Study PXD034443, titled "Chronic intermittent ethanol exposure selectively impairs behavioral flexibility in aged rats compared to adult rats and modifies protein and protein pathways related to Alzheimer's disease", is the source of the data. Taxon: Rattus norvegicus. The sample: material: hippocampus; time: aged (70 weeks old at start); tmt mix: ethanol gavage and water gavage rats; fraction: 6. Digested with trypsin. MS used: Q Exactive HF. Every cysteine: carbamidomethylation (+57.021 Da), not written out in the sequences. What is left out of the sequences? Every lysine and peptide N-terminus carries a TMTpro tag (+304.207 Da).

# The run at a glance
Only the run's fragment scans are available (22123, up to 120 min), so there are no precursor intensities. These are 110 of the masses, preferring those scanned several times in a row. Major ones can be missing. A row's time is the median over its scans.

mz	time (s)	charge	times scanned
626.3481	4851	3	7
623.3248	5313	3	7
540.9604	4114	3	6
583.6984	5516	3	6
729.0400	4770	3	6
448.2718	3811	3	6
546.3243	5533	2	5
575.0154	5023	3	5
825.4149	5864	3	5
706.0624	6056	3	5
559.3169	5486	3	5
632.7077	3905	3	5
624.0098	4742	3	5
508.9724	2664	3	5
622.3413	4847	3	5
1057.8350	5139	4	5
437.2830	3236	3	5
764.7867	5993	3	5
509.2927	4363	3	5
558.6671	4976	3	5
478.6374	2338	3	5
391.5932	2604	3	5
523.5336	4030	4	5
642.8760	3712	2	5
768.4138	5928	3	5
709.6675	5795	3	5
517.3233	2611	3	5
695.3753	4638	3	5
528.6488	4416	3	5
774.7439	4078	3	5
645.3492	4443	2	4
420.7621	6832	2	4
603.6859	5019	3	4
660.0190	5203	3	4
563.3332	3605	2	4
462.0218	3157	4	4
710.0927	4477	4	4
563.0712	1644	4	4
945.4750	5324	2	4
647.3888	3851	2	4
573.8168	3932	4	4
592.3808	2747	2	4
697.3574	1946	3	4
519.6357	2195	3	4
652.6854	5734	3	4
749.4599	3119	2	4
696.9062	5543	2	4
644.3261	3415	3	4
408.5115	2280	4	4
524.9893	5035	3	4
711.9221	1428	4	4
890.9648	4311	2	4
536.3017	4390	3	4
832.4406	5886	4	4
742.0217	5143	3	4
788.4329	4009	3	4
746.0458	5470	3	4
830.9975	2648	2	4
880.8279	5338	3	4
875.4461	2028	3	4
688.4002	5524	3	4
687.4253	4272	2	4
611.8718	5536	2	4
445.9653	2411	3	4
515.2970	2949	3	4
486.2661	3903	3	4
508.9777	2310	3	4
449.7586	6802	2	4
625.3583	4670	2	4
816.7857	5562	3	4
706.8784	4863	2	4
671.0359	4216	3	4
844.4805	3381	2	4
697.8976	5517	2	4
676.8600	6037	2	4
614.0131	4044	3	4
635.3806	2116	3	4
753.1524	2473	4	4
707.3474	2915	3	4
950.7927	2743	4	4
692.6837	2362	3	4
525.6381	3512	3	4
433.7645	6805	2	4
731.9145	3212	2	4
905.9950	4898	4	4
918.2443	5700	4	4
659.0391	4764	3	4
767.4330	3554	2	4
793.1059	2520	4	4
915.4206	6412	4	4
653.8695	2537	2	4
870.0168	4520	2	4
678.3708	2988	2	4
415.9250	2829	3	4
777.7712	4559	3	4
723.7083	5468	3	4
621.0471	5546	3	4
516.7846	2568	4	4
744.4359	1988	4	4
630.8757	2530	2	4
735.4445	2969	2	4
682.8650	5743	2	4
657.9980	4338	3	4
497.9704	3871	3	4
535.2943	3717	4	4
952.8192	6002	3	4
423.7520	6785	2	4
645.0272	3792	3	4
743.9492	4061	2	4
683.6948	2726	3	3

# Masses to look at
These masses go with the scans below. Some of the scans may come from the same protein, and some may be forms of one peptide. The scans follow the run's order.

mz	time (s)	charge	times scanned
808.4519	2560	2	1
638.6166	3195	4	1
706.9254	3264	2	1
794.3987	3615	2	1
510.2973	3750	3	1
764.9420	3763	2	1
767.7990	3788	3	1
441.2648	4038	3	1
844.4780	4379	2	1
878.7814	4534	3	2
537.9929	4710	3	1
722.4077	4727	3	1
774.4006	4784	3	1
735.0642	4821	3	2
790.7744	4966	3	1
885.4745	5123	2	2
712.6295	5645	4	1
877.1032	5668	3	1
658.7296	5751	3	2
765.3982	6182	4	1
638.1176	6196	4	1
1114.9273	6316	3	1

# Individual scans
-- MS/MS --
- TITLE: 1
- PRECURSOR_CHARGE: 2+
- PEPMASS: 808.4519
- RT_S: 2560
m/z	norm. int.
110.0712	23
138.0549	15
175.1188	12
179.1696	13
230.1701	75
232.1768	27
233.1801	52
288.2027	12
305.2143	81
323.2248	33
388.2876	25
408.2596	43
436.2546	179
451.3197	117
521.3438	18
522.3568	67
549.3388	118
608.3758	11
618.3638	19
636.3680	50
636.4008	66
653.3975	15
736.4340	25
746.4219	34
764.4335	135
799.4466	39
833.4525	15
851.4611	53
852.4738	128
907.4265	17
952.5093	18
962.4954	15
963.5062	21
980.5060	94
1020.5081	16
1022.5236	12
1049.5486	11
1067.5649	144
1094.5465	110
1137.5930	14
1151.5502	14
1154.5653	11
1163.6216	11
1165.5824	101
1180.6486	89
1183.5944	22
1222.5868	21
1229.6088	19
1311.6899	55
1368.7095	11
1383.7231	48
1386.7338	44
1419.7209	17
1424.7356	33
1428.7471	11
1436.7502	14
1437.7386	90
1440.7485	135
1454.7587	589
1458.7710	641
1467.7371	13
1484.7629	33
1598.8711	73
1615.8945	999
Interpreted peaks: 451.3197 = y1, 522.3568 = y2, 636.4008 = y3, 852.4738 = y5, 1067.5649 = y7, 1180.6486 = y8, 436.2546 = b1, 549.3388 = b2, 636.3680 = b3, 764.4335 = b4, 851.4611 = b5, 980.5060 = b6, 1094.5465 = b7, 1165.5824 = b8, 963.5062 = y6-NH3, 1049.5486 = y7-H2O, 1163.6216 = y8-NH3, 618.3638 = b3-H2O, 746.4219 = b4-H2O, 833.4525 = b5-H2O, 962.4954 = b6-H2O, 408.2596 = a1, 521.3438 = a2, 608.3758 = a3, 736.4340 = a4, 952.5093 = a6, 1137.5930 = a8, 799.4466 = prec-H2O++, 1615.8945 = prec, 305.2143 = tag ion
Possible sequences:
1) MLSQSENAK: near certain, 99%
Protein: Spectrin repeat containing nuclear envelope protein 1 (Syne1, A0ABK0LEP2)

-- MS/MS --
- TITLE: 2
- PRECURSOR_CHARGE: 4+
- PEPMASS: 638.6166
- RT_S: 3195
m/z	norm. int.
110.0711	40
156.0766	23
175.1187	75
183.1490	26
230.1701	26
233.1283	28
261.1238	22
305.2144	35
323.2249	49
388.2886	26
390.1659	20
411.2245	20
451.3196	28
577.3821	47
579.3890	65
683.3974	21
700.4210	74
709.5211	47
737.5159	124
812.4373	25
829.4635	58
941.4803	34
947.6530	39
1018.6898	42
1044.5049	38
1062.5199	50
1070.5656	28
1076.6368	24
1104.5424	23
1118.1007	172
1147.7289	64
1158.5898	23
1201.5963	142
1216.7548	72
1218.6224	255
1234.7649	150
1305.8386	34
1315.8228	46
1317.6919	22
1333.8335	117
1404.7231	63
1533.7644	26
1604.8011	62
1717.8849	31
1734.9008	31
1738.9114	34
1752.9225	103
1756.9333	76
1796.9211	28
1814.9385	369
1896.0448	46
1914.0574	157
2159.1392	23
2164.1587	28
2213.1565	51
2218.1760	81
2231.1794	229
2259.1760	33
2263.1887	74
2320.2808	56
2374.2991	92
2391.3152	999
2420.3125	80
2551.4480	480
Interpreted peaks: 175.1187 = y1, 700.4210 = y6, 829.4635 = y7, 1218.6224 = y10, 1317.6919 = y11, 1404.7231 = y12, 1533.7644 = y13, 1604.8011 = y14, 1717.8849 = y15, 1814.9385 = y16, 737.5159 = b1, 947.6530 = b3, 1018.6898 = b4, 1147.7289 = b5, 1234.7649 = b6, 1333.8335 = b7, 683.3974 = y6-NH3, 812.4373 = y7-NH3, 941.4803 = y8-NH3, 1104.5424 = y9-NH3, 1201.5963 = y10-NH3, 1796.9211 = y16-H2O, 1216.7548 = b6-H2O, 1315.8228 = b7-H2O, 709.5211 = a1, 1305.8386 = a7, 2551.4480 = prec, 390.1659 = int. PYE, 411.2245 = int. PLAE, 305.2144 = tag ion
Possible sequences:
1) KPLAESVPYEEALANRR: near certain, 99%
Protein: Protein phosphatase 1 regulatory subunit 21 (Ppp1r21, F1LYZ8)

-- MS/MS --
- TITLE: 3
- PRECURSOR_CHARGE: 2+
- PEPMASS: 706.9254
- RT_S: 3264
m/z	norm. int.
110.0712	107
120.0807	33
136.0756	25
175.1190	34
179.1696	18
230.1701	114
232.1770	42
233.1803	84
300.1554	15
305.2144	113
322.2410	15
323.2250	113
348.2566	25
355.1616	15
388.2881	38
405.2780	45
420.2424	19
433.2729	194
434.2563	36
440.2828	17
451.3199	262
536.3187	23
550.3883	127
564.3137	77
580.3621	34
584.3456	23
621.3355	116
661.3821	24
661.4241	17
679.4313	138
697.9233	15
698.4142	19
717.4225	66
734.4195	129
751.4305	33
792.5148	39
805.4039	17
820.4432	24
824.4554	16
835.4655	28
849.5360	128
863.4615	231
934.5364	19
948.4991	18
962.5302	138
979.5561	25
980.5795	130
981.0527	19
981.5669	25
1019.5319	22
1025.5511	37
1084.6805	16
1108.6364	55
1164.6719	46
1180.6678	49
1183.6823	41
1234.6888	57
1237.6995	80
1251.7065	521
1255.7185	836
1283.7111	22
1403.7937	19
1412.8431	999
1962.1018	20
Interpreted peaks: 451.3199 = y1, 550.3883 = y2, 679.4313 = y3, 792.5148 = y4, 849.5360 = y5, 980.5795 = y6, 433.2729 = b1, 564.3137 = b2, 621.3355 = b3, 734.4195 = b4, 863.4615 = b5, 962.5302 = b6, 661.4241 = y3-H2O, 405.2780 = a1, 536.3187 = a2, 835.4655 = a5, 934.5364 = a6, 697.9233 = prec-H2O++, 698.4142 = prec-NH3++, 1412.8431 = prec, 300.1554 = int. GIE, 305.2144 = tag ion
Possible sequences:
1) QMGIEVK: near certain, 99%
Protein: Spectrin repeat containing nuclear envelope protein 1 (Syne1, A0ABK0LEP2)

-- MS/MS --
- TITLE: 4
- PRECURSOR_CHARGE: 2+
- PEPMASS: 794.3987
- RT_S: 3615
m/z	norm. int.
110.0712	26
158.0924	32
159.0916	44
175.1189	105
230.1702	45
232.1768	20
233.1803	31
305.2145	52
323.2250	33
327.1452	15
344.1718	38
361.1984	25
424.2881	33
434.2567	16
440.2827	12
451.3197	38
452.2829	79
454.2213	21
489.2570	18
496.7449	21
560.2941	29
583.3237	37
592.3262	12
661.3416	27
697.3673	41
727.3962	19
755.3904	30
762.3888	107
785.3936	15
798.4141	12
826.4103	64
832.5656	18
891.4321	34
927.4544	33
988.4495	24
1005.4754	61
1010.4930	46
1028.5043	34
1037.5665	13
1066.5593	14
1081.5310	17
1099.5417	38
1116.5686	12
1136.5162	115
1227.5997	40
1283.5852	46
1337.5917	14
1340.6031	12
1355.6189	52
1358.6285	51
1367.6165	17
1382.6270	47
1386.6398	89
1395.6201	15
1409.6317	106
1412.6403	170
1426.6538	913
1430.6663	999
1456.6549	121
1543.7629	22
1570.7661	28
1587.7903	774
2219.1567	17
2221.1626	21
Interpreted peaks: 175.1189 = y1, 361.1984 = y2, 489.2570 = y3, 560.2941 = y4, 661.3416 = y5, 762.3888 = y6, 891.4321 = y7, 1005.4754 = y8, 1136.5162 = y9, 452.2829 = b1, 583.3237 = b2, 697.3673 = b3, 826.4103 = b4, 927.4544 = b5, 1028.5043 = b6, 1099.5417 = b7, 1227.5997 = b8, 158.0924 = y1-NH3, 344.1718 = y2-NH3, 988.4495 = y8-NH3, 1010.4930 = b6-H2O, 1081.5310 = b7-H2O, 424.2881 = a1, 798.4141 = a4, 785.3936 = prec-H2O++, 1587.7903 = prec, 159.0916 = imm(W), 305.2145 = tag ion
Possible sequences:
1) FMNETTAQWR: near certain, 99%
Protein: Spectrin repeat containing nuclear envelope protein 1 (Syne1, A0ABK0LEP2)

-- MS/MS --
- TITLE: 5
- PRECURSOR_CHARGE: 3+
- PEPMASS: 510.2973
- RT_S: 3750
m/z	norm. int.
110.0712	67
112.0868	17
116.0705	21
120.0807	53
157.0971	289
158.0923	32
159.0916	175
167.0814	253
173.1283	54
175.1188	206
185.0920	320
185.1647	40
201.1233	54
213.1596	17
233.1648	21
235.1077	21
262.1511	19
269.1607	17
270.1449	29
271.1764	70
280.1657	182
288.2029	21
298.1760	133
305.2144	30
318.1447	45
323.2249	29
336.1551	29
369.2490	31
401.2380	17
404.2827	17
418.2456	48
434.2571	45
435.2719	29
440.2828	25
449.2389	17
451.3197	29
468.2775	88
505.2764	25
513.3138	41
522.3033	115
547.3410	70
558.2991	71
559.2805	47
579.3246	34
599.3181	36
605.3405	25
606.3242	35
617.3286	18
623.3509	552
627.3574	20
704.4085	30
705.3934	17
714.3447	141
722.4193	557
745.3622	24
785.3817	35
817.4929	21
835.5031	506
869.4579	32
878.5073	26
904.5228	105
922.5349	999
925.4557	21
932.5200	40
Interpreted peaks: 175.1188 = y1, 513.3138 = y4, 627.3574 = y5, 869.4579 = y9, 434.2571 = b1, 547.3410 = b2, 158.0923 = y1-NH3, 112.0868 = imm(R-NH3), 305.2144 = tag ion
Possible sequences:
1) ELLGGGANPLQR: very likely, 85%
Protein: Mitochondrial disaggregase (Clpb, Q9WTT2)

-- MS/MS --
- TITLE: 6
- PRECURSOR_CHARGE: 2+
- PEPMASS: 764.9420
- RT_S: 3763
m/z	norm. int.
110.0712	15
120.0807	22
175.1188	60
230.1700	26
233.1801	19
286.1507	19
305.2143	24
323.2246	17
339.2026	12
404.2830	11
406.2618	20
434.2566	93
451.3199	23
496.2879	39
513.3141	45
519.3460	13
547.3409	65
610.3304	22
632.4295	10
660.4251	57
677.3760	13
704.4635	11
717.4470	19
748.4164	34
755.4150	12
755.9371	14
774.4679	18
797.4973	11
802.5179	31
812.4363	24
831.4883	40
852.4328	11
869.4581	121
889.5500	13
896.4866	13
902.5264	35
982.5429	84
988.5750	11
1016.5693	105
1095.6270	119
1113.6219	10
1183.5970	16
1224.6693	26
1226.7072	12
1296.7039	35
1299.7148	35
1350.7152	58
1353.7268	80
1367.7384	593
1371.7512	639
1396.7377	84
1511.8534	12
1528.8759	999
The same neutral mass as scan 5, in a different charge state and at about the same time. Recurring here: scan 5's b1, b2, y1, y4 and y9.
Interpreted peaks: 175.1188 = y1, 513.3141 = y4, 755.4150 = y7, 812.4363 = y8, 869.4581 = y9, 982.5429 = y10, 1095.6270 = y11, 434.2566 = b1, 547.3409 = b2, 660.4251 = b3, 717.4470 = b4, 774.4679 = b5, 831.4883 = b6, 902.5264 = b7, 1016.5693 = b8, 1113.6219 = b9, 1226.7072 = b10, 286.1507 = y2-NH3, 496.2879 = y4-NH3, 610.3304 = y5-NH3, 852.4328 = y9-NH3, 406.2618 = a1, 519.3460 = a2, 632.4295 = a3, 988.5750 = a8, 755.9371 = prec-H2O++, 1528.8759 = prec, 339.2026 = int. PLQ, 305.2143 = tag ion
Possible sequences:
1) ELLGGGANPLQR: near certain, 99%
Protein: Mitochondrial disaggregase (Clpb, Q9WTT2)

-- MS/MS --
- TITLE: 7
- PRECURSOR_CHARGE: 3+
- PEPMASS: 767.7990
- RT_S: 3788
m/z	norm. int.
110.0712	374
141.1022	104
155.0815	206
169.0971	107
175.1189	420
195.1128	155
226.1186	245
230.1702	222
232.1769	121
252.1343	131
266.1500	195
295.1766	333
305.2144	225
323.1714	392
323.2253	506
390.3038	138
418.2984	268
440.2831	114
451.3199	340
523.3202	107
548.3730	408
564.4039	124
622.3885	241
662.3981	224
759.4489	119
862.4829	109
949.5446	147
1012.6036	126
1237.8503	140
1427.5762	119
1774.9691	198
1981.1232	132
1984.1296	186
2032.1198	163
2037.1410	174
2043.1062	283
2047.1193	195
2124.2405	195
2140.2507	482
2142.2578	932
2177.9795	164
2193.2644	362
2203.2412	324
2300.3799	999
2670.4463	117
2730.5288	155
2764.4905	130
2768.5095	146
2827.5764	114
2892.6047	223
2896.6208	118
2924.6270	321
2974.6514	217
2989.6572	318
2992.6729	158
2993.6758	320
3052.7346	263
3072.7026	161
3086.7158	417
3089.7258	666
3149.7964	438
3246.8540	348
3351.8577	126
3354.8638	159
Interpreted peaks: 451.3199 = y1, 564.4039 = y2, 1237.8503 = y5, 418.2984 = b1, 862.4829 = b5, 390.3038 = a1, 305.2144 = tag ion
Possible sequences:
1) ITVEDSDKQLLK: very likely, 90%
Protein: Mitochondrial disaggregase (Clpb, Q9WTT2)

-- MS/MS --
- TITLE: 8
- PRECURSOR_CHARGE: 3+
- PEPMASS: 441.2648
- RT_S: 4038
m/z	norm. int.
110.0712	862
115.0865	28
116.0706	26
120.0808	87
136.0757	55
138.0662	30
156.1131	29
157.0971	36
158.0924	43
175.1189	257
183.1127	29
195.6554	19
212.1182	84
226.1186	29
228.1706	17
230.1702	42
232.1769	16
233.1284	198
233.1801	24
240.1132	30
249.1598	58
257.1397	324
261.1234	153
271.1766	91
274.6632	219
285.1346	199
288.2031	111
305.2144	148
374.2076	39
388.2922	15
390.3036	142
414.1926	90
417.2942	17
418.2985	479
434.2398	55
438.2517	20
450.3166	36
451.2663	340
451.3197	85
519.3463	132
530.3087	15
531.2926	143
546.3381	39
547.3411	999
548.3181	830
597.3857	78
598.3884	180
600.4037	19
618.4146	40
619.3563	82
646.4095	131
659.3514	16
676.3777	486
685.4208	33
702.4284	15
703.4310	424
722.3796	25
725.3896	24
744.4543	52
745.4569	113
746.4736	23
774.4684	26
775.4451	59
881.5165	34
Interpreted peaks: 175.1189 = y1, 288.2031 = y2, 451.2663 = y3, 548.3181 = y4, 274.6632 = y4++, 619.3563 = y5, 676.3777 = y6, 775.4451 = y7, 418.2985 = b1, 547.3411 = b2, 646.4095 = b3, 703.4310 = b4, 774.4684 = b5, 158.0924 = y1-NH3, 271.1766 = y2-NH3, 434.2398 = y3-NH3, 530.3087 = y4-H2O, 531.2926 = y4-NH3, 659.3514 = y6-NH3, 685.4208 = b4-H2O, 390.3036 = a1, 519.3463 = a2, 618.4146 = a3, 746.4736 = a5, 157.0971 = int. VG, 226.1186 = int. GAP, 233.1284 = int. PY-CO, 261.1234 = int. PY, 374.2076 = int. PYL, 136.0757 = imm(Y), 305.2144 = tag ion
Possible sequences:
1) LEVGAPYLR: near certain, 99%
Protein: Protocadherin 1 (Pcdh1, A0A8I5XVV3)

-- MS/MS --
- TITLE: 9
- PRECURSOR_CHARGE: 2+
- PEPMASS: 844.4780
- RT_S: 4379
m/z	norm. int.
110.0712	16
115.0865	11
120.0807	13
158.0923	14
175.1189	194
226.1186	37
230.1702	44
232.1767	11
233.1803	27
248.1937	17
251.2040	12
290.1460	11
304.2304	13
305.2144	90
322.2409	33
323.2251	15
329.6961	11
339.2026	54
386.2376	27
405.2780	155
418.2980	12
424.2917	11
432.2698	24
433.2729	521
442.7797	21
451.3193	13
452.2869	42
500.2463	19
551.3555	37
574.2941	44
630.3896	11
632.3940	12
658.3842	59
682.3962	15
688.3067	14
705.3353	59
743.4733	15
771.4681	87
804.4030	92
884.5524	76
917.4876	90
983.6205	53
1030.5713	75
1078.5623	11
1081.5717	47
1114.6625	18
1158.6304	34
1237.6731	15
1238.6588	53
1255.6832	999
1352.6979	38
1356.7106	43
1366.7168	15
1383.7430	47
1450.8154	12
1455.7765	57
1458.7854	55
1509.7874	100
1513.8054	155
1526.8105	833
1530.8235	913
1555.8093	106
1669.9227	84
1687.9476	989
Interpreted peaks: 175.1189 = y1, 290.1460 = y2, 574.2941 = y5, 705.3353 = y6, 804.4030 = y7, 917.4876 = y8, 1030.5713 = y9, 1158.6304 = y10, 1255.6832 = y11, 433.2729 = b1, 658.3842 = b3, 771.4681 = b4, 884.5524 = b5, 983.6205 = b6, 1114.6625 = b7, 158.0923 = y1-NH3, 500.2463 = y4-NH3, 688.3067 = y6-NH3, 1237.6731 = y11-H2O, 1238.6588 = y11-NH3, 405.2780 = a1, 630.3896 = a3, 743.4733 = a4, 1687.9476 = prec, 339.2026 = int. PQL, 452.2869 = int. PQLI, 551.3555 = int. PQLIV, 682.3962 = int. PQLIVM, 305.2144 = tag ion
Possible sequences:
1) QPQLIVMGNLDR: near certain, 99%
Protein: Protocadherin 1 (Pcdh1, A0A8I5XVV3)

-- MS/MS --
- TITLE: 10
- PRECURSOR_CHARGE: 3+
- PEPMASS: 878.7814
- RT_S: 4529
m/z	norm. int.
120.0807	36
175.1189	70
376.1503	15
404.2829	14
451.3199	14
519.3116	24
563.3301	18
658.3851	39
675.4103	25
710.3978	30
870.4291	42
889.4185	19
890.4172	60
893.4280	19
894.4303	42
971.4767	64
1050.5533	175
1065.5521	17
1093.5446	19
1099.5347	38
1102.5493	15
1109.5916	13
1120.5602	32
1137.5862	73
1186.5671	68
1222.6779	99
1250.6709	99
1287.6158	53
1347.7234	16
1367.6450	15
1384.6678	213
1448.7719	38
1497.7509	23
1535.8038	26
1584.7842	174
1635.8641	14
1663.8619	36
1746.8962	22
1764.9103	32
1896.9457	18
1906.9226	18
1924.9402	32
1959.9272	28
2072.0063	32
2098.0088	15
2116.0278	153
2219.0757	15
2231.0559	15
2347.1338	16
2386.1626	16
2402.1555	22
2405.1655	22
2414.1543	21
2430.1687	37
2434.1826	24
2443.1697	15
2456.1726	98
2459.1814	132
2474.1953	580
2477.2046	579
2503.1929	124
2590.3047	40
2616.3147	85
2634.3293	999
Interpreted peaks: 175.1189 = y1, 563.3301 = y4, 710.3978 = y5, 870.4291 = y6, 971.4767 = y7, 1099.5347 = y8, 1186.5671 = y9, 1287.6158 = y10, 1384.6678 = y11, 1497.7509 = y12, 1584.7842 = y13, 1959.9272 = y16, 2116.0278 = y17, 2231.0559 = y18, 404.2829 = b1, 519.3116 = b2, 675.4103 = b3, 1050.5533 = b6, 1137.5862 = b7, 1250.6709 = b8, 1347.7234 = b9, 1448.7719 = b10, 1535.8038 = b11, 1663.8619 = b12, 1764.9103 = b13, 1924.9402 = b14, 2072.0063 = b15, 2219.0757 = b16, 2347.1338 = b17, 1367.6450 = y11-NH3, 2098.0088 = y17-H2O, 658.3851 = b3-NH3, 1120.5602 = b7-NH3, 1746.8962 = b13-H2O, 1906.9226 = b14-H2O, 1109.5916 = a7, 1222.6779 = a8, 1635.8641 = a12, 1896.9457 = a14, 2634.3293 = prec, 376.1503 = int. PYD, 120.0807 = imm(F)
Possible sequences:
1) VDRPYDSLPTSQTCFFQLR: near certain, 99%
Protein: HECT and RLD domain containing E3 ubiquitin protein ligase family member 1 (Herc1, A0A0G2JTT6)

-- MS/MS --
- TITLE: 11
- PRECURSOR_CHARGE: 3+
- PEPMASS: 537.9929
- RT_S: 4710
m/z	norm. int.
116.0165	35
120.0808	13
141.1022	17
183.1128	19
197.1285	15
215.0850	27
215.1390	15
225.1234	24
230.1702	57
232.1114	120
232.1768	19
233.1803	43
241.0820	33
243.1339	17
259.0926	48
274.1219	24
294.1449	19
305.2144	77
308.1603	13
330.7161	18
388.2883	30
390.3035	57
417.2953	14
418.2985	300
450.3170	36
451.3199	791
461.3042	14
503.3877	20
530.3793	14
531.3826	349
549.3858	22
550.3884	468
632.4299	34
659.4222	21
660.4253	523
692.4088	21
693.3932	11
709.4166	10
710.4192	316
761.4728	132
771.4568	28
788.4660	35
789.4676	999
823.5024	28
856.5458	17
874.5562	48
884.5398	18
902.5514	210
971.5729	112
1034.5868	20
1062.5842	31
Interpreted peaks: 451.3199 = y1, 550.3884 = y2, 710.4192 = y3, 823.5024 = y4, 418.2985 = b1, 531.3826 = b2, 660.4253 = b3, 789.4676 = b4, 902.5514 = b5, 1062.5842 = b6, 692.4088 = y3-H2O, 693.3932 = y3-NH3, 771.4568 = b4-H2O, 884.5398 = b5-H2O, 390.3035 = a1, 503.3877 = a2, 632.4299 = a3, 761.4728 = a4, 874.5562 = a5, 1034.5868 = a6, 215.1390 = int. IE-CO, 225.1234 = int. IE-H2O, 241.0820 = int. EE-H2O, 243.1339 = int. IE, 259.0926 = int. EE, 274.1219 = int. LC, 305.2144 = tag ion
Possible sequences:
1) LIEELCVK: near certain, 99%
Protein: Spectrin repeat containing nuclear envelope protein 1 (Syne1, A0ABK0LEP2)

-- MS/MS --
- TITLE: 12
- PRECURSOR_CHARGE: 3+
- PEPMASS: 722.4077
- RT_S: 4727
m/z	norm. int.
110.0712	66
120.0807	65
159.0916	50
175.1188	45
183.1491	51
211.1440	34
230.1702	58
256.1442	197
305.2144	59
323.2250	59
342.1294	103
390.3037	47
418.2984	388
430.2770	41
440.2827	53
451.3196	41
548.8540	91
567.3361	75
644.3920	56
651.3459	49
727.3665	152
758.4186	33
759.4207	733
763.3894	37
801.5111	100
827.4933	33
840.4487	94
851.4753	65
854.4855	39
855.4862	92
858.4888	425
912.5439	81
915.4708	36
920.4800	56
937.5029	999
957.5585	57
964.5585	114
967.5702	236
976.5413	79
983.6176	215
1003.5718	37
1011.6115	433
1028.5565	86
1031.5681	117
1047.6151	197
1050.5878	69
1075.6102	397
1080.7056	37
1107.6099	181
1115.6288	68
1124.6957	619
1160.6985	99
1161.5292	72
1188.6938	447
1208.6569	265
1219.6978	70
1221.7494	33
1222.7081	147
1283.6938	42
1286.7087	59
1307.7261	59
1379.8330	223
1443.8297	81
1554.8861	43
Interpreted peaks: 175.1188 = y1, 430.2770 = y4, 567.3361 = y5, 727.3665 = y6, 840.4487 = y7, 937.5029 = y8, 1050.5878 = y9, 1107.6099 = y10, 1208.6569 = y11, 1307.7261 = y12, 418.2984 = b1, 644.3920 = b3, 759.4207 = b4, 858.4888 = b5, 957.5585 = b6, 1115.6288 = b8, 920.4800 = y8-NH3, 390.3037 = a1, 183.1491 = int. LP-CO, 211.1440 = int. LP, 342.1294 = int. PED, 110.0712 = imm(H), 305.2144 = tag ion
Possible sequences:
1) IPEDVVTGLPLCHAALR: near certain, 99%
Protein: Spectrin repeat containing nuclear envelope protein 1 (Syne1, A0ABK0LEP2)

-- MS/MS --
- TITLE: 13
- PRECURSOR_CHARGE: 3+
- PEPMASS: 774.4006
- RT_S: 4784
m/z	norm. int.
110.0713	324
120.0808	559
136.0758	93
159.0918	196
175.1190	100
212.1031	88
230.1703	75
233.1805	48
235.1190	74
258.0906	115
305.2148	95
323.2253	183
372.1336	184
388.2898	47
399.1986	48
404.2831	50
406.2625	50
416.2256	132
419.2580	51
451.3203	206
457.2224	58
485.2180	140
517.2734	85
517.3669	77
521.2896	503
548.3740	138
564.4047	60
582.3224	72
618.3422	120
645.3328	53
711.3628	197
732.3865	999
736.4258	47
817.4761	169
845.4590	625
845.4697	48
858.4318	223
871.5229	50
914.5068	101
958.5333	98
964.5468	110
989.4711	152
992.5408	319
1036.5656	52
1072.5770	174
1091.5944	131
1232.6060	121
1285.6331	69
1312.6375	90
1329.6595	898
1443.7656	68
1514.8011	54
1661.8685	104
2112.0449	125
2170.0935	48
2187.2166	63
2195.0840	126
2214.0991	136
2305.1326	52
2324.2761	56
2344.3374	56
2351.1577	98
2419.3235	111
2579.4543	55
Interpreted peaks: 175.1190 = y1, 416.2256 = y4, 517.2734 = y5, 645.3328 = y6, 958.5333 = y9, 1072.5770 = y10, 1232.6060 = y11, 1329.6595 = y12, 406.2625 = b1, 521.2896 = b2, 618.3422 = b3, 732.3865 = b4, 845.4697 = b5, 992.5408 = b6, 399.1986 = y4-NH3, 1312.6375 = y12-NH3, 817.4761 = a5, 964.5468 = a6, 212.1031 = int. PN, 258.0906 = int. PC, 372.1336 = int. PCN, 485.2180 = int. PCNI, 120.0808 = imm(F), 305.2148 = tag ion
Possible sequences:
1) TDPNLFPCNIISQTPSGR: near certain, 99%
Protein: Corticotropin-releasing factor-binding protein (Crhbp, P24388)

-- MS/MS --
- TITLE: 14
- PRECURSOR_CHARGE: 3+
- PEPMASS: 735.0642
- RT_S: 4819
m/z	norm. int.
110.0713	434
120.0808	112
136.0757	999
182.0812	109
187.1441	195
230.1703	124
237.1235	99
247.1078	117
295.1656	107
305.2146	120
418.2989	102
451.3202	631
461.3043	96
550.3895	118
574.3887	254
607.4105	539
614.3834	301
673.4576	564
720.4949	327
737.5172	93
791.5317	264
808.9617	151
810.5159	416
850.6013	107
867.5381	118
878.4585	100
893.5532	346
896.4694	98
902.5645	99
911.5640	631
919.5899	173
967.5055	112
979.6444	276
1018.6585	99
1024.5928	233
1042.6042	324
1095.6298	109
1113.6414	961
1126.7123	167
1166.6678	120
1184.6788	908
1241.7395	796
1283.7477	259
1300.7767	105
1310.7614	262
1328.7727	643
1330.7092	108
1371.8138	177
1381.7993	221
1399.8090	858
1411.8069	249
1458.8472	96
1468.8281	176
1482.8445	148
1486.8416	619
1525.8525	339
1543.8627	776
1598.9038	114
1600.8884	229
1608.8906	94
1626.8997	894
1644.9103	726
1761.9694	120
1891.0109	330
Interpreted peaks: 182.0812 = y1, 295.1656 = y2, 737.5172 = b1, 850.6013 = b2, 979.6444 = b3, 1126.7123 = b4, 1241.7395 = b5, 1328.7727 = b6, 1399.8090 = b7, 1486.8416 = b8, 1543.8627 = b9, 1644.9103 = b10, 1310.7614 = b6-H2O, 1381.7993 = b7-H2O, 1468.8281 = b8-H2O, 1525.8525 = b9-H2O, 1626.8997 = b10-H2O, 1891.0109 = b12-H2O, 1300.7767 = a6, 1371.8138 = a7, 1458.8472 = a8, 120.0808 = imm(F), 136.0757 = imm(Y), 305.2146 = tag ion
Possible sequences:
1) KIEFDSASGTYTLY: near certain, 99%
Protein: Dolichyl-diphosphooligosaccharide--protein glycosyltransferase subunit 2 (Rpn2, P25235)

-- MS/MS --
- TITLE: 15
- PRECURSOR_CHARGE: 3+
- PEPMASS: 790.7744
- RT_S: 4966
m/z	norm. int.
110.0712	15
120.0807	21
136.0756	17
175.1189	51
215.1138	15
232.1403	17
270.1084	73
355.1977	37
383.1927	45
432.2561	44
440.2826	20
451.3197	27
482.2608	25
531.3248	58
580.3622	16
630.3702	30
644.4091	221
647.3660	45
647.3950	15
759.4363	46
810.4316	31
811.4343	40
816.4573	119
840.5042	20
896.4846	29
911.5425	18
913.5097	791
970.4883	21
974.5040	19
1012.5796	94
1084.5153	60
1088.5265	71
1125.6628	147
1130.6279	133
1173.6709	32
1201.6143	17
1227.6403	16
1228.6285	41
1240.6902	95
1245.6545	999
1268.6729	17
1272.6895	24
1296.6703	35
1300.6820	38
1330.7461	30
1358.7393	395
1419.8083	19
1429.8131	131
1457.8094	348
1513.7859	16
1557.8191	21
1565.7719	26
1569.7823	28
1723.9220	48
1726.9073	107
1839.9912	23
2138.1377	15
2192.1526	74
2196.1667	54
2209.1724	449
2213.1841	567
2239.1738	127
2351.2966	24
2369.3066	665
Interpreted peaks: 175.1189 = y1, 232.1403 = y2, 432.2561 = y4, 531.3248 = y5, 644.4091 = y6, 759.4363 = y7, 816.4573 = y8, 913.5097 = y9, 1012.5796 = y10, 1125.6628 = y11, 1240.6902 = y12, 1513.7859 = y15, 1723.9220 = y17, 647.3950 = b2, 1130.6279 = b7, 1245.6545 = b8, 1358.7393 = b9, 1457.8094 = b10, 1726.9073 = b13, 1839.9912 = b14, 215.1138 = y2-NH3, 896.4846 = y9-NH3, 630.3702 = b2-NH3, 840.5042 = b4-NH3, 911.5425 = b5-NH3, 1227.6403 = b8-H2O, 1228.6285 = b8-NH3, 1330.7461 = a9, 1429.8131 = a10, 270.1084 = int. PGD, 383.1927 = int. PGDI, 482.2608 = int. PGDIV
Possible sequences:
1) WRPIASDDIVPGDIVSIGR: near certain, 99%
Protein: Endoplasmic reticulum transmembrane helix translocase (Atp13a1, A6KAB6)

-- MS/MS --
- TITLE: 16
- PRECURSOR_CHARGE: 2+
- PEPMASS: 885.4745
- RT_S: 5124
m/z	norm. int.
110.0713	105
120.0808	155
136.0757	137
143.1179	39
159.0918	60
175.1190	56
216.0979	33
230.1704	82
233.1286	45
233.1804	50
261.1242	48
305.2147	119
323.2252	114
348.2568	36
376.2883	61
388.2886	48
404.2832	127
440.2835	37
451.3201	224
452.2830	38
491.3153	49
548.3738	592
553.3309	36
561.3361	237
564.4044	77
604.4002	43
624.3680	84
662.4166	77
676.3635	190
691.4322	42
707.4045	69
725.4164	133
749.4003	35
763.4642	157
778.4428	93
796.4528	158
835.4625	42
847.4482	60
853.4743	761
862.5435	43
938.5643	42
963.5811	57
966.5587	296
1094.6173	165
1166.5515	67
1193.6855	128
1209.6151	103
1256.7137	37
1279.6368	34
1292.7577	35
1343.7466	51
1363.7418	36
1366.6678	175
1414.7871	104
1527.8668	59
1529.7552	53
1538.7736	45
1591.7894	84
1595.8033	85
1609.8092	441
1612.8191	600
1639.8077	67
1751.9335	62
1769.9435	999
Interpreted peaks: 175.1190 = y1, 561.3361 = y5, 676.3635 = y6, 404.2832 = b1, 491.3153 = b2, 604.4002 = b3, 691.4322 = b4, 376.2883 = a1, 159.0918 = imm(W), 305.2147 = tag ion
Possible sequences:
1) VSLSTWDDVLSSR isolated at M+1: very likely, 85%
Protein: Spectrin repeat containing nuclear envelope protein 1 (Syne1, A0ABK0LEP2)

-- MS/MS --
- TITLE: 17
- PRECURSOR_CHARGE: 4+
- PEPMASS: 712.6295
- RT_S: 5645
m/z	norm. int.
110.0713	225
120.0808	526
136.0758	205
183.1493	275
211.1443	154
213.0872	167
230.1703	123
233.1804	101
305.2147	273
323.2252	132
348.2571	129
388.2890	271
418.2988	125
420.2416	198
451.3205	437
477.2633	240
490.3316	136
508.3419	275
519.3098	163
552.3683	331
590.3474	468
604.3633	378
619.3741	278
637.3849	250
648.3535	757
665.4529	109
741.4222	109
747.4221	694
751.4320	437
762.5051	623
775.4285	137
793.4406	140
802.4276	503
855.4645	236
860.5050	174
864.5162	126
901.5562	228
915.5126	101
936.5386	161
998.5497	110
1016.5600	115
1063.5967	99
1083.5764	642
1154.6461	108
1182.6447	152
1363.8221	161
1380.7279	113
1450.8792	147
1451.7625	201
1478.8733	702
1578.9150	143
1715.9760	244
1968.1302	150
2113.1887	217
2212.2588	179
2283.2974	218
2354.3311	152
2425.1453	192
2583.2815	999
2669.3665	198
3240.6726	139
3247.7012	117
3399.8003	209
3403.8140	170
Interpreted peaks: 936.5386 = y8, 1380.7279 = y12, 1451.7625 = y13, 420.2416 = b1, 604.3633 = b3, 751.4320 = b4, 864.5162 = b5, 110.0713 = imm(H), 120.0808 = imm(F), 305.2147 = tag ion
Possible sequences:
1) DAIFIMTSNVASDEIAQHALQLR: very likely, 90%
Protein: Mitochondrial disaggregase (Clpb, Q9WTT2)

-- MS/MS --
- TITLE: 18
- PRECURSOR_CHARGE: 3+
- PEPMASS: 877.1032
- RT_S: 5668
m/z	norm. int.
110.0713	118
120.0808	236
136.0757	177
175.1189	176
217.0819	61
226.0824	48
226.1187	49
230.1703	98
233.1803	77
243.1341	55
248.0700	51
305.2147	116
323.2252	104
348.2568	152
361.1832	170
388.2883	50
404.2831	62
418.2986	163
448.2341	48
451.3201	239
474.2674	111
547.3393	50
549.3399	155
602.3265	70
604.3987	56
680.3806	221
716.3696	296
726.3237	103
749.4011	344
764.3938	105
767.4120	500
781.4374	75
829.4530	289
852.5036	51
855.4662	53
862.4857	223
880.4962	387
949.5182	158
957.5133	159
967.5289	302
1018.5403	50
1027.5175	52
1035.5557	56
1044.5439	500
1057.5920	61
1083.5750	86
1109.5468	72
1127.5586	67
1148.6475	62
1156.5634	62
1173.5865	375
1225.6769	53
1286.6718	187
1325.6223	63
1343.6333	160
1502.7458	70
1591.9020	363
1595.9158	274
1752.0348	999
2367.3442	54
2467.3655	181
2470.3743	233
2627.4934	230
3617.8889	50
Interpreted peaks: 175.1189 = y1, 361.1832 = y3, 474.2674 = y4, 602.3265 = y5, 716.3696 = y6, 829.4530 = y7, 957.5133 = y8, 1044.5439 = y9, 1173.5865 = y10, 1286.6718 = y11, 1502.7458 = y13, 418.2986 = b1, 549.3399 = b2, 680.3806 = b3, 767.4120 = b4, 880.4962 = b5, 967.5289 = b6, 1127.5586 = b7, 1343.6333 = b9, 1027.5175 = y9-NH3, 1156.5634 = y10-NH3, 749.4011 = b4-H2O, 862.4857 = b5-H2O, 949.5182 = b6-H2O, 1109.5468 = b7-H2O, 1325.6223 = b9-H2O, 852.5036 = a5, 217.0819 = int. SE, 243.1341 = int. EL, 248.0700 = int. SC, 305.2147 = tag ion
Possible sequences:
1) LMMSISCSELESQLNQLGER: near certain, 99%
Protein: Spectrin repeat containing nuclear envelope protein 1 (Syne1, A0ABK0LEP2)

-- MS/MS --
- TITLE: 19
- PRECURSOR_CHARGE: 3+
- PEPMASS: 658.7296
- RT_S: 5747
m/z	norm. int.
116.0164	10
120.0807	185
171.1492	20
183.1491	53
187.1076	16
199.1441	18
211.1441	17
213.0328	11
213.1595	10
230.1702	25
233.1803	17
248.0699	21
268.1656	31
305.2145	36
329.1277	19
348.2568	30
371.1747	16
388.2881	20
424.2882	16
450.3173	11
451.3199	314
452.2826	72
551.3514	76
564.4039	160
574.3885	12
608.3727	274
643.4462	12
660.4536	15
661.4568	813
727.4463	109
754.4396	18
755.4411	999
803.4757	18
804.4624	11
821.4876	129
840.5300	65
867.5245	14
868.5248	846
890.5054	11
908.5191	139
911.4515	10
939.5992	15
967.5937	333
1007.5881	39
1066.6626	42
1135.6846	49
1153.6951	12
Interpreted peaks: 451.3199 = y1, 564.4039 = y2, 661.4568 = y3, 821.4876 = y4, 908.5191 = y5, 1007.5881 = y6, 452.2826 = b1, 551.3514 = b2, 608.3727 = b3, 755.4411 = b4, 868.5248 = b5, 967.5937 = b6, 1066.6626 = b7, 1153.6951 = b8, 643.4462 = y3-H2O, 803.4757 = y4-H2O, 804.4624 = y4-NH3, 890.5054 = y5-H2O, 1135.6846 = b8-H2O, 424.2882 = a1, 727.4463 = a4, 840.5300 = a5, 939.5992 = a6, 171.1492 = int. VV-CO, 183.1491 = int. PL-CO, 187.1076 = int. VS, 199.1441 = int. VV, 211.1441 = int. PL, 213.1595 = int. IV, 248.0699 = int. SC, 371.1747 = int. CPL, 120.0807 = imm(F), 305.2145 = tag ion
Possible sequences:
1) FVGFIVVSCPLK: near certain, 99%
Protein: Endoplasmic reticulum transmembrane helix translocase (Atp13a1, A6KAB6)

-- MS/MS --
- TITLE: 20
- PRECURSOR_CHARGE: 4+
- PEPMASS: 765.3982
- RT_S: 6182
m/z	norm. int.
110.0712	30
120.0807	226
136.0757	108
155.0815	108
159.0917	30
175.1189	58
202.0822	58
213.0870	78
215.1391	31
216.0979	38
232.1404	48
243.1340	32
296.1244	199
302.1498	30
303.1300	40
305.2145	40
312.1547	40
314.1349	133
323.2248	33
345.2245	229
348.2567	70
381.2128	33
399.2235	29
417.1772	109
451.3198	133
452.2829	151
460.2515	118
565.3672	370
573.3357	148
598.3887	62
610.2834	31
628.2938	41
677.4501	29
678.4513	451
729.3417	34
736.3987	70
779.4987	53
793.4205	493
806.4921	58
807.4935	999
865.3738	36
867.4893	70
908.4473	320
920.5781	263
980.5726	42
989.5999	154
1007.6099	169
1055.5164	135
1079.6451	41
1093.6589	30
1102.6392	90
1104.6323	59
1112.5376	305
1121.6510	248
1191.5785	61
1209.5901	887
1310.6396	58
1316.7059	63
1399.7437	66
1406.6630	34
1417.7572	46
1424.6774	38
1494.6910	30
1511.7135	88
Interpreted peaks: 175.1189 = y1, 232.1404 = y2, 345.2245 = y3, 460.2515 = y4, 573.3357 = y5, 736.3987 = y6, 793.4205 = y7, 908.4473 = y8, 1055.5164 = y9, 1112.5376 = y10, 1209.5901 = y11, 1310.6396 = y12, 1424.6774 = y13, 1511.7135 = y14, 452.2829 = b1, 565.3672 = b2, 678.4513 = b3, 807.4935 = b4, 920.5781 = b5, 1007.6099 = b6, 1121.6510 = b7, 1191.5785 = y11-H2O, 1406.6630 = y13-H2O, 1494.6910 = y14-NH3, 989.5999 = b6-H2O, 1104.6323 = b7-NH3, 1316.7059 = b9-NH3, 1417.7572 = b10-NH3, 779.4987 = a4, 1093.6589 = a7, 155.0815 = int. PG, 202.0822 = int. SN, 213.0870 = int. PD, 215.1391 = int. TI, 216.0979 = int. NT, 243.1340 = int. LE, 296.1244 = int. PDT-H2O, 302.1498 = int. PGF, 303.1300 = int. SNT, 314.1349 = int. PDT, 399.2235 = int. IDLG, 417.1772 = int. PGFD, 628.2938 = int. PDTISN, 120.0807 = imm(F), 136.0757 = imm(Y), 305.2145 = tag ion
Possible sequences:
1) FLLEISNPDTISNTPGFDGYIDLGR: near certain, 99%
Protein: RAS protein activator like 2 (Rasal2, A0A8I6ABU3)

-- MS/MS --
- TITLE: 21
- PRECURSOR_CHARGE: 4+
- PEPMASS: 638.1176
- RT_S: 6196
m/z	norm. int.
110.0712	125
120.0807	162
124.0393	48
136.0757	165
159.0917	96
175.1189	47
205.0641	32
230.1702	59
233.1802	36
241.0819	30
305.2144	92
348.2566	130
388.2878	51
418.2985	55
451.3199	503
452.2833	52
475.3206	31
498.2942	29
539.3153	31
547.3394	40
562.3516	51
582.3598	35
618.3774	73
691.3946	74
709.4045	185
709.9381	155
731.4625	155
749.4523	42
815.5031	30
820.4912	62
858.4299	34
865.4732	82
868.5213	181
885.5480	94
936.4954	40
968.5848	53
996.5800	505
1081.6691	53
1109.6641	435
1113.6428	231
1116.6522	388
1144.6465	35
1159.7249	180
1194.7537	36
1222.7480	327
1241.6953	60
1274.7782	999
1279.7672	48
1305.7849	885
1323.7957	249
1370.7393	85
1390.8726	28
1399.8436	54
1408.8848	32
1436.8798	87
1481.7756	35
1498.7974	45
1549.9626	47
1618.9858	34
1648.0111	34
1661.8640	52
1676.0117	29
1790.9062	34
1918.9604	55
Interpreted peaks: 451.3199 = y1, 709.4045 = y3, 418.2985 = b1, 547.3394 = b2, 618.3774 = b3, 731.4625 = b4, 868.5213 = b5, 996.5800 = b6, 1109.6641 = b7, 1222.7480 = b8, 1323.7957 = b9, 1436.8798 = b10, 1549.9626 = b11, 562.3516 = y2-H2O, 691.3946 = y3-H2O, 936.4954 = y6-CH4SO, 1305.7849 = b9-H2O, 709.9381 = b10-H2O++, 1618.9858 = b12-H2O, 1676.0117 = b13-H2O, 968.5848 = a6, 1081.6691 = a7, 1194.7537 = a8, 1408.8848 = a10, 205.0641 = int. GM[Oxidation], 110.0712 = imm(H), 305.2144 = tag ion
Possible sequences:
1) LEALHQILTLLSGM[Oxidation]EEK: near certain, 99%
Protein: HECT and RLD domain containing E3 ubiquitin protein ligase family member 1 (Herc1, A0A0G2JTT6)

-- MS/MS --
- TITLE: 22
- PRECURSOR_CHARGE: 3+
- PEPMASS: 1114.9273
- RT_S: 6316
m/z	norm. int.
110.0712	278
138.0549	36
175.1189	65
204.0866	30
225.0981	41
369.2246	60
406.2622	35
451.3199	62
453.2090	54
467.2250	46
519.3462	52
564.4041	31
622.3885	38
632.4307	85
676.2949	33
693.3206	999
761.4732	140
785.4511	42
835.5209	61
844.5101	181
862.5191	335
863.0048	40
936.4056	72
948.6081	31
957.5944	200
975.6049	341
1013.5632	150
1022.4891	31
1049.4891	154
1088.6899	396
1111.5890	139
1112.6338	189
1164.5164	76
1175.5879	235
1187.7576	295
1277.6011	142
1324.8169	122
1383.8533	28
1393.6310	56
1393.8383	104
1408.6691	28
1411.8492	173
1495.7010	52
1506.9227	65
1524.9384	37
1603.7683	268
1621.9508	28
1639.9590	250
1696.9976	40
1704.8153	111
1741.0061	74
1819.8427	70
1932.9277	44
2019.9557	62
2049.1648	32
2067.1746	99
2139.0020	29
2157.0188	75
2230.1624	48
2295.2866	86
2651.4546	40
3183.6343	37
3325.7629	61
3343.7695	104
Interpreted peaks: 175.1189 = y1, 467.2250 = y3, 693.3206 = y5, 936.4056 = y8, 1049.4891 = y9, 1164.5164 = y10, 1277.6011 = y11, 406.2622 = b1, 519.3462 = b2, 632.4307 = b3, 761.4732 = b4, 862.5191 = b5, 975.6049 = b6, 1088.6899 = b7, 1187.7576 = b8, 1324.8169 = b9, 1411.8492 = b10, 1524.9384 = b11, 1639.9590 = b12, 1741.0061 = b13, 676.2949 = y5-NH3, 2139.0020 = y19-NH3, 1175.5879 = y21-H2O++, 844.5101 = b5-H2O, 957.5944 = b6-H2O, 1393.8383 = b10-H2O, 1506.9227 = b11-H2O, 1621.9508 = b12-H2O, 1383.8533 = a10, 225.0981 = int. HS, 453.2090 = int. HSLD, 110.0712 = imm(H)
Possible sequences:
1) TLLETLLVHSLDTPLDIDIAGDPEYER: near certain, 99%
Protein: Protocadherin 1 (Pcdh1, A0A8I5XVV3)

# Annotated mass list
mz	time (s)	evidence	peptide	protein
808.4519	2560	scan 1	MLSQSENAK	Syne1
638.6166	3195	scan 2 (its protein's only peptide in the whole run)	KPLAESVPYEEALANRR	Ppp1r21 (rests on one peptide)
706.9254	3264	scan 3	QMGIEVK	Syne1
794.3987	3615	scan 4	FMNETTAQWR	Syne1
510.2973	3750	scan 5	ELLGGGANPLQR	Clpb
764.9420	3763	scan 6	ELLGGGANPLQR	Clpb
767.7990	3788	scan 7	ITVEDSDKQLLK	Clpb
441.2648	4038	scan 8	LEVGAPYLR	Pcdh1
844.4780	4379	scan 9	QPQLIVMGNLDR	Pcdh1
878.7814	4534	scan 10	VDRPYDSLPTSQTCFFQLR	Herc1
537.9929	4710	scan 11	LIEELCVK	Syne1
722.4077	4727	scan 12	IPEDVVTGLPLCHAALR	Syne1
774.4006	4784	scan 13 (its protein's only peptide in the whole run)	TDPNLFPCNIISQTPSGR	Crhbp (rests on one peptide)
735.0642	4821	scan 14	KIEFDSASGTYTLY	Rpn2
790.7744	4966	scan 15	WRPIASDDIVPGDIVSIGR	Atp13a1
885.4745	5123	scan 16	VSLSTWDDVLSSR isolated at M+1	Syne1
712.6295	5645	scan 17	DAIFIMTSNVASDEIAQHALQLR	Clpb
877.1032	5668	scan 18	LMMSISCSELESQLNQLGER	Syne1
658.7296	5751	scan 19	FVGFIVVSCPLK	Atp13a1
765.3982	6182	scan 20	FLLEISNPDTISNTPGFDGYIDLGR	Rasal2
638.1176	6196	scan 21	LEALHQILTLLSGM[Oxidation]EEK	Herc1
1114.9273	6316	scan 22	TLLETLLVHSLDTPLDIDIAGDPEYER	Pcdh1

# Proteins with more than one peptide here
- Scans 1, 3, 4, 11, 12, 16 and 18: 7 peptides of Spectrin repeat containing nuclear envelope protein 1 (Syne1, A0ABK0LEP2). These scans cover residues 202-208, 576-585, 625-633, 1070-1077, 2182-2194, 5686-5702 and 6759-6778 of its 8820 residues.
- Scans 5, 6, 7 and 17: 3 peptides of Mitochondrial disaggregase (Clpb, Q9WTT2). These scans cover residues 254-265, 458-480 and 621-632 of its 677 residues.
- Scans 8, 9 and 22: 3 peptides of Protocadherin 1 (Pcdh1, A0A8I5XVV3). These scans cover residues 85-93, 222-233 and 813-839 of its 1231 residues.
- Scans 10 and 21: 2 peptides of HECT and RLD domain containing E3 ubiquitin protein ligase family member 1 (Herc1, A0A0G2JTT6). These scans cover residues 1638-1654 and 4806-4824 of its 4869 residues.
- Scans 15 and 19: 2 peptides of Endoplasmic reticulum transmembrane helix translocase (Atp13a1, A6KAB6). These scans cover residues 303-321 and 709-720 of its 1197 residues.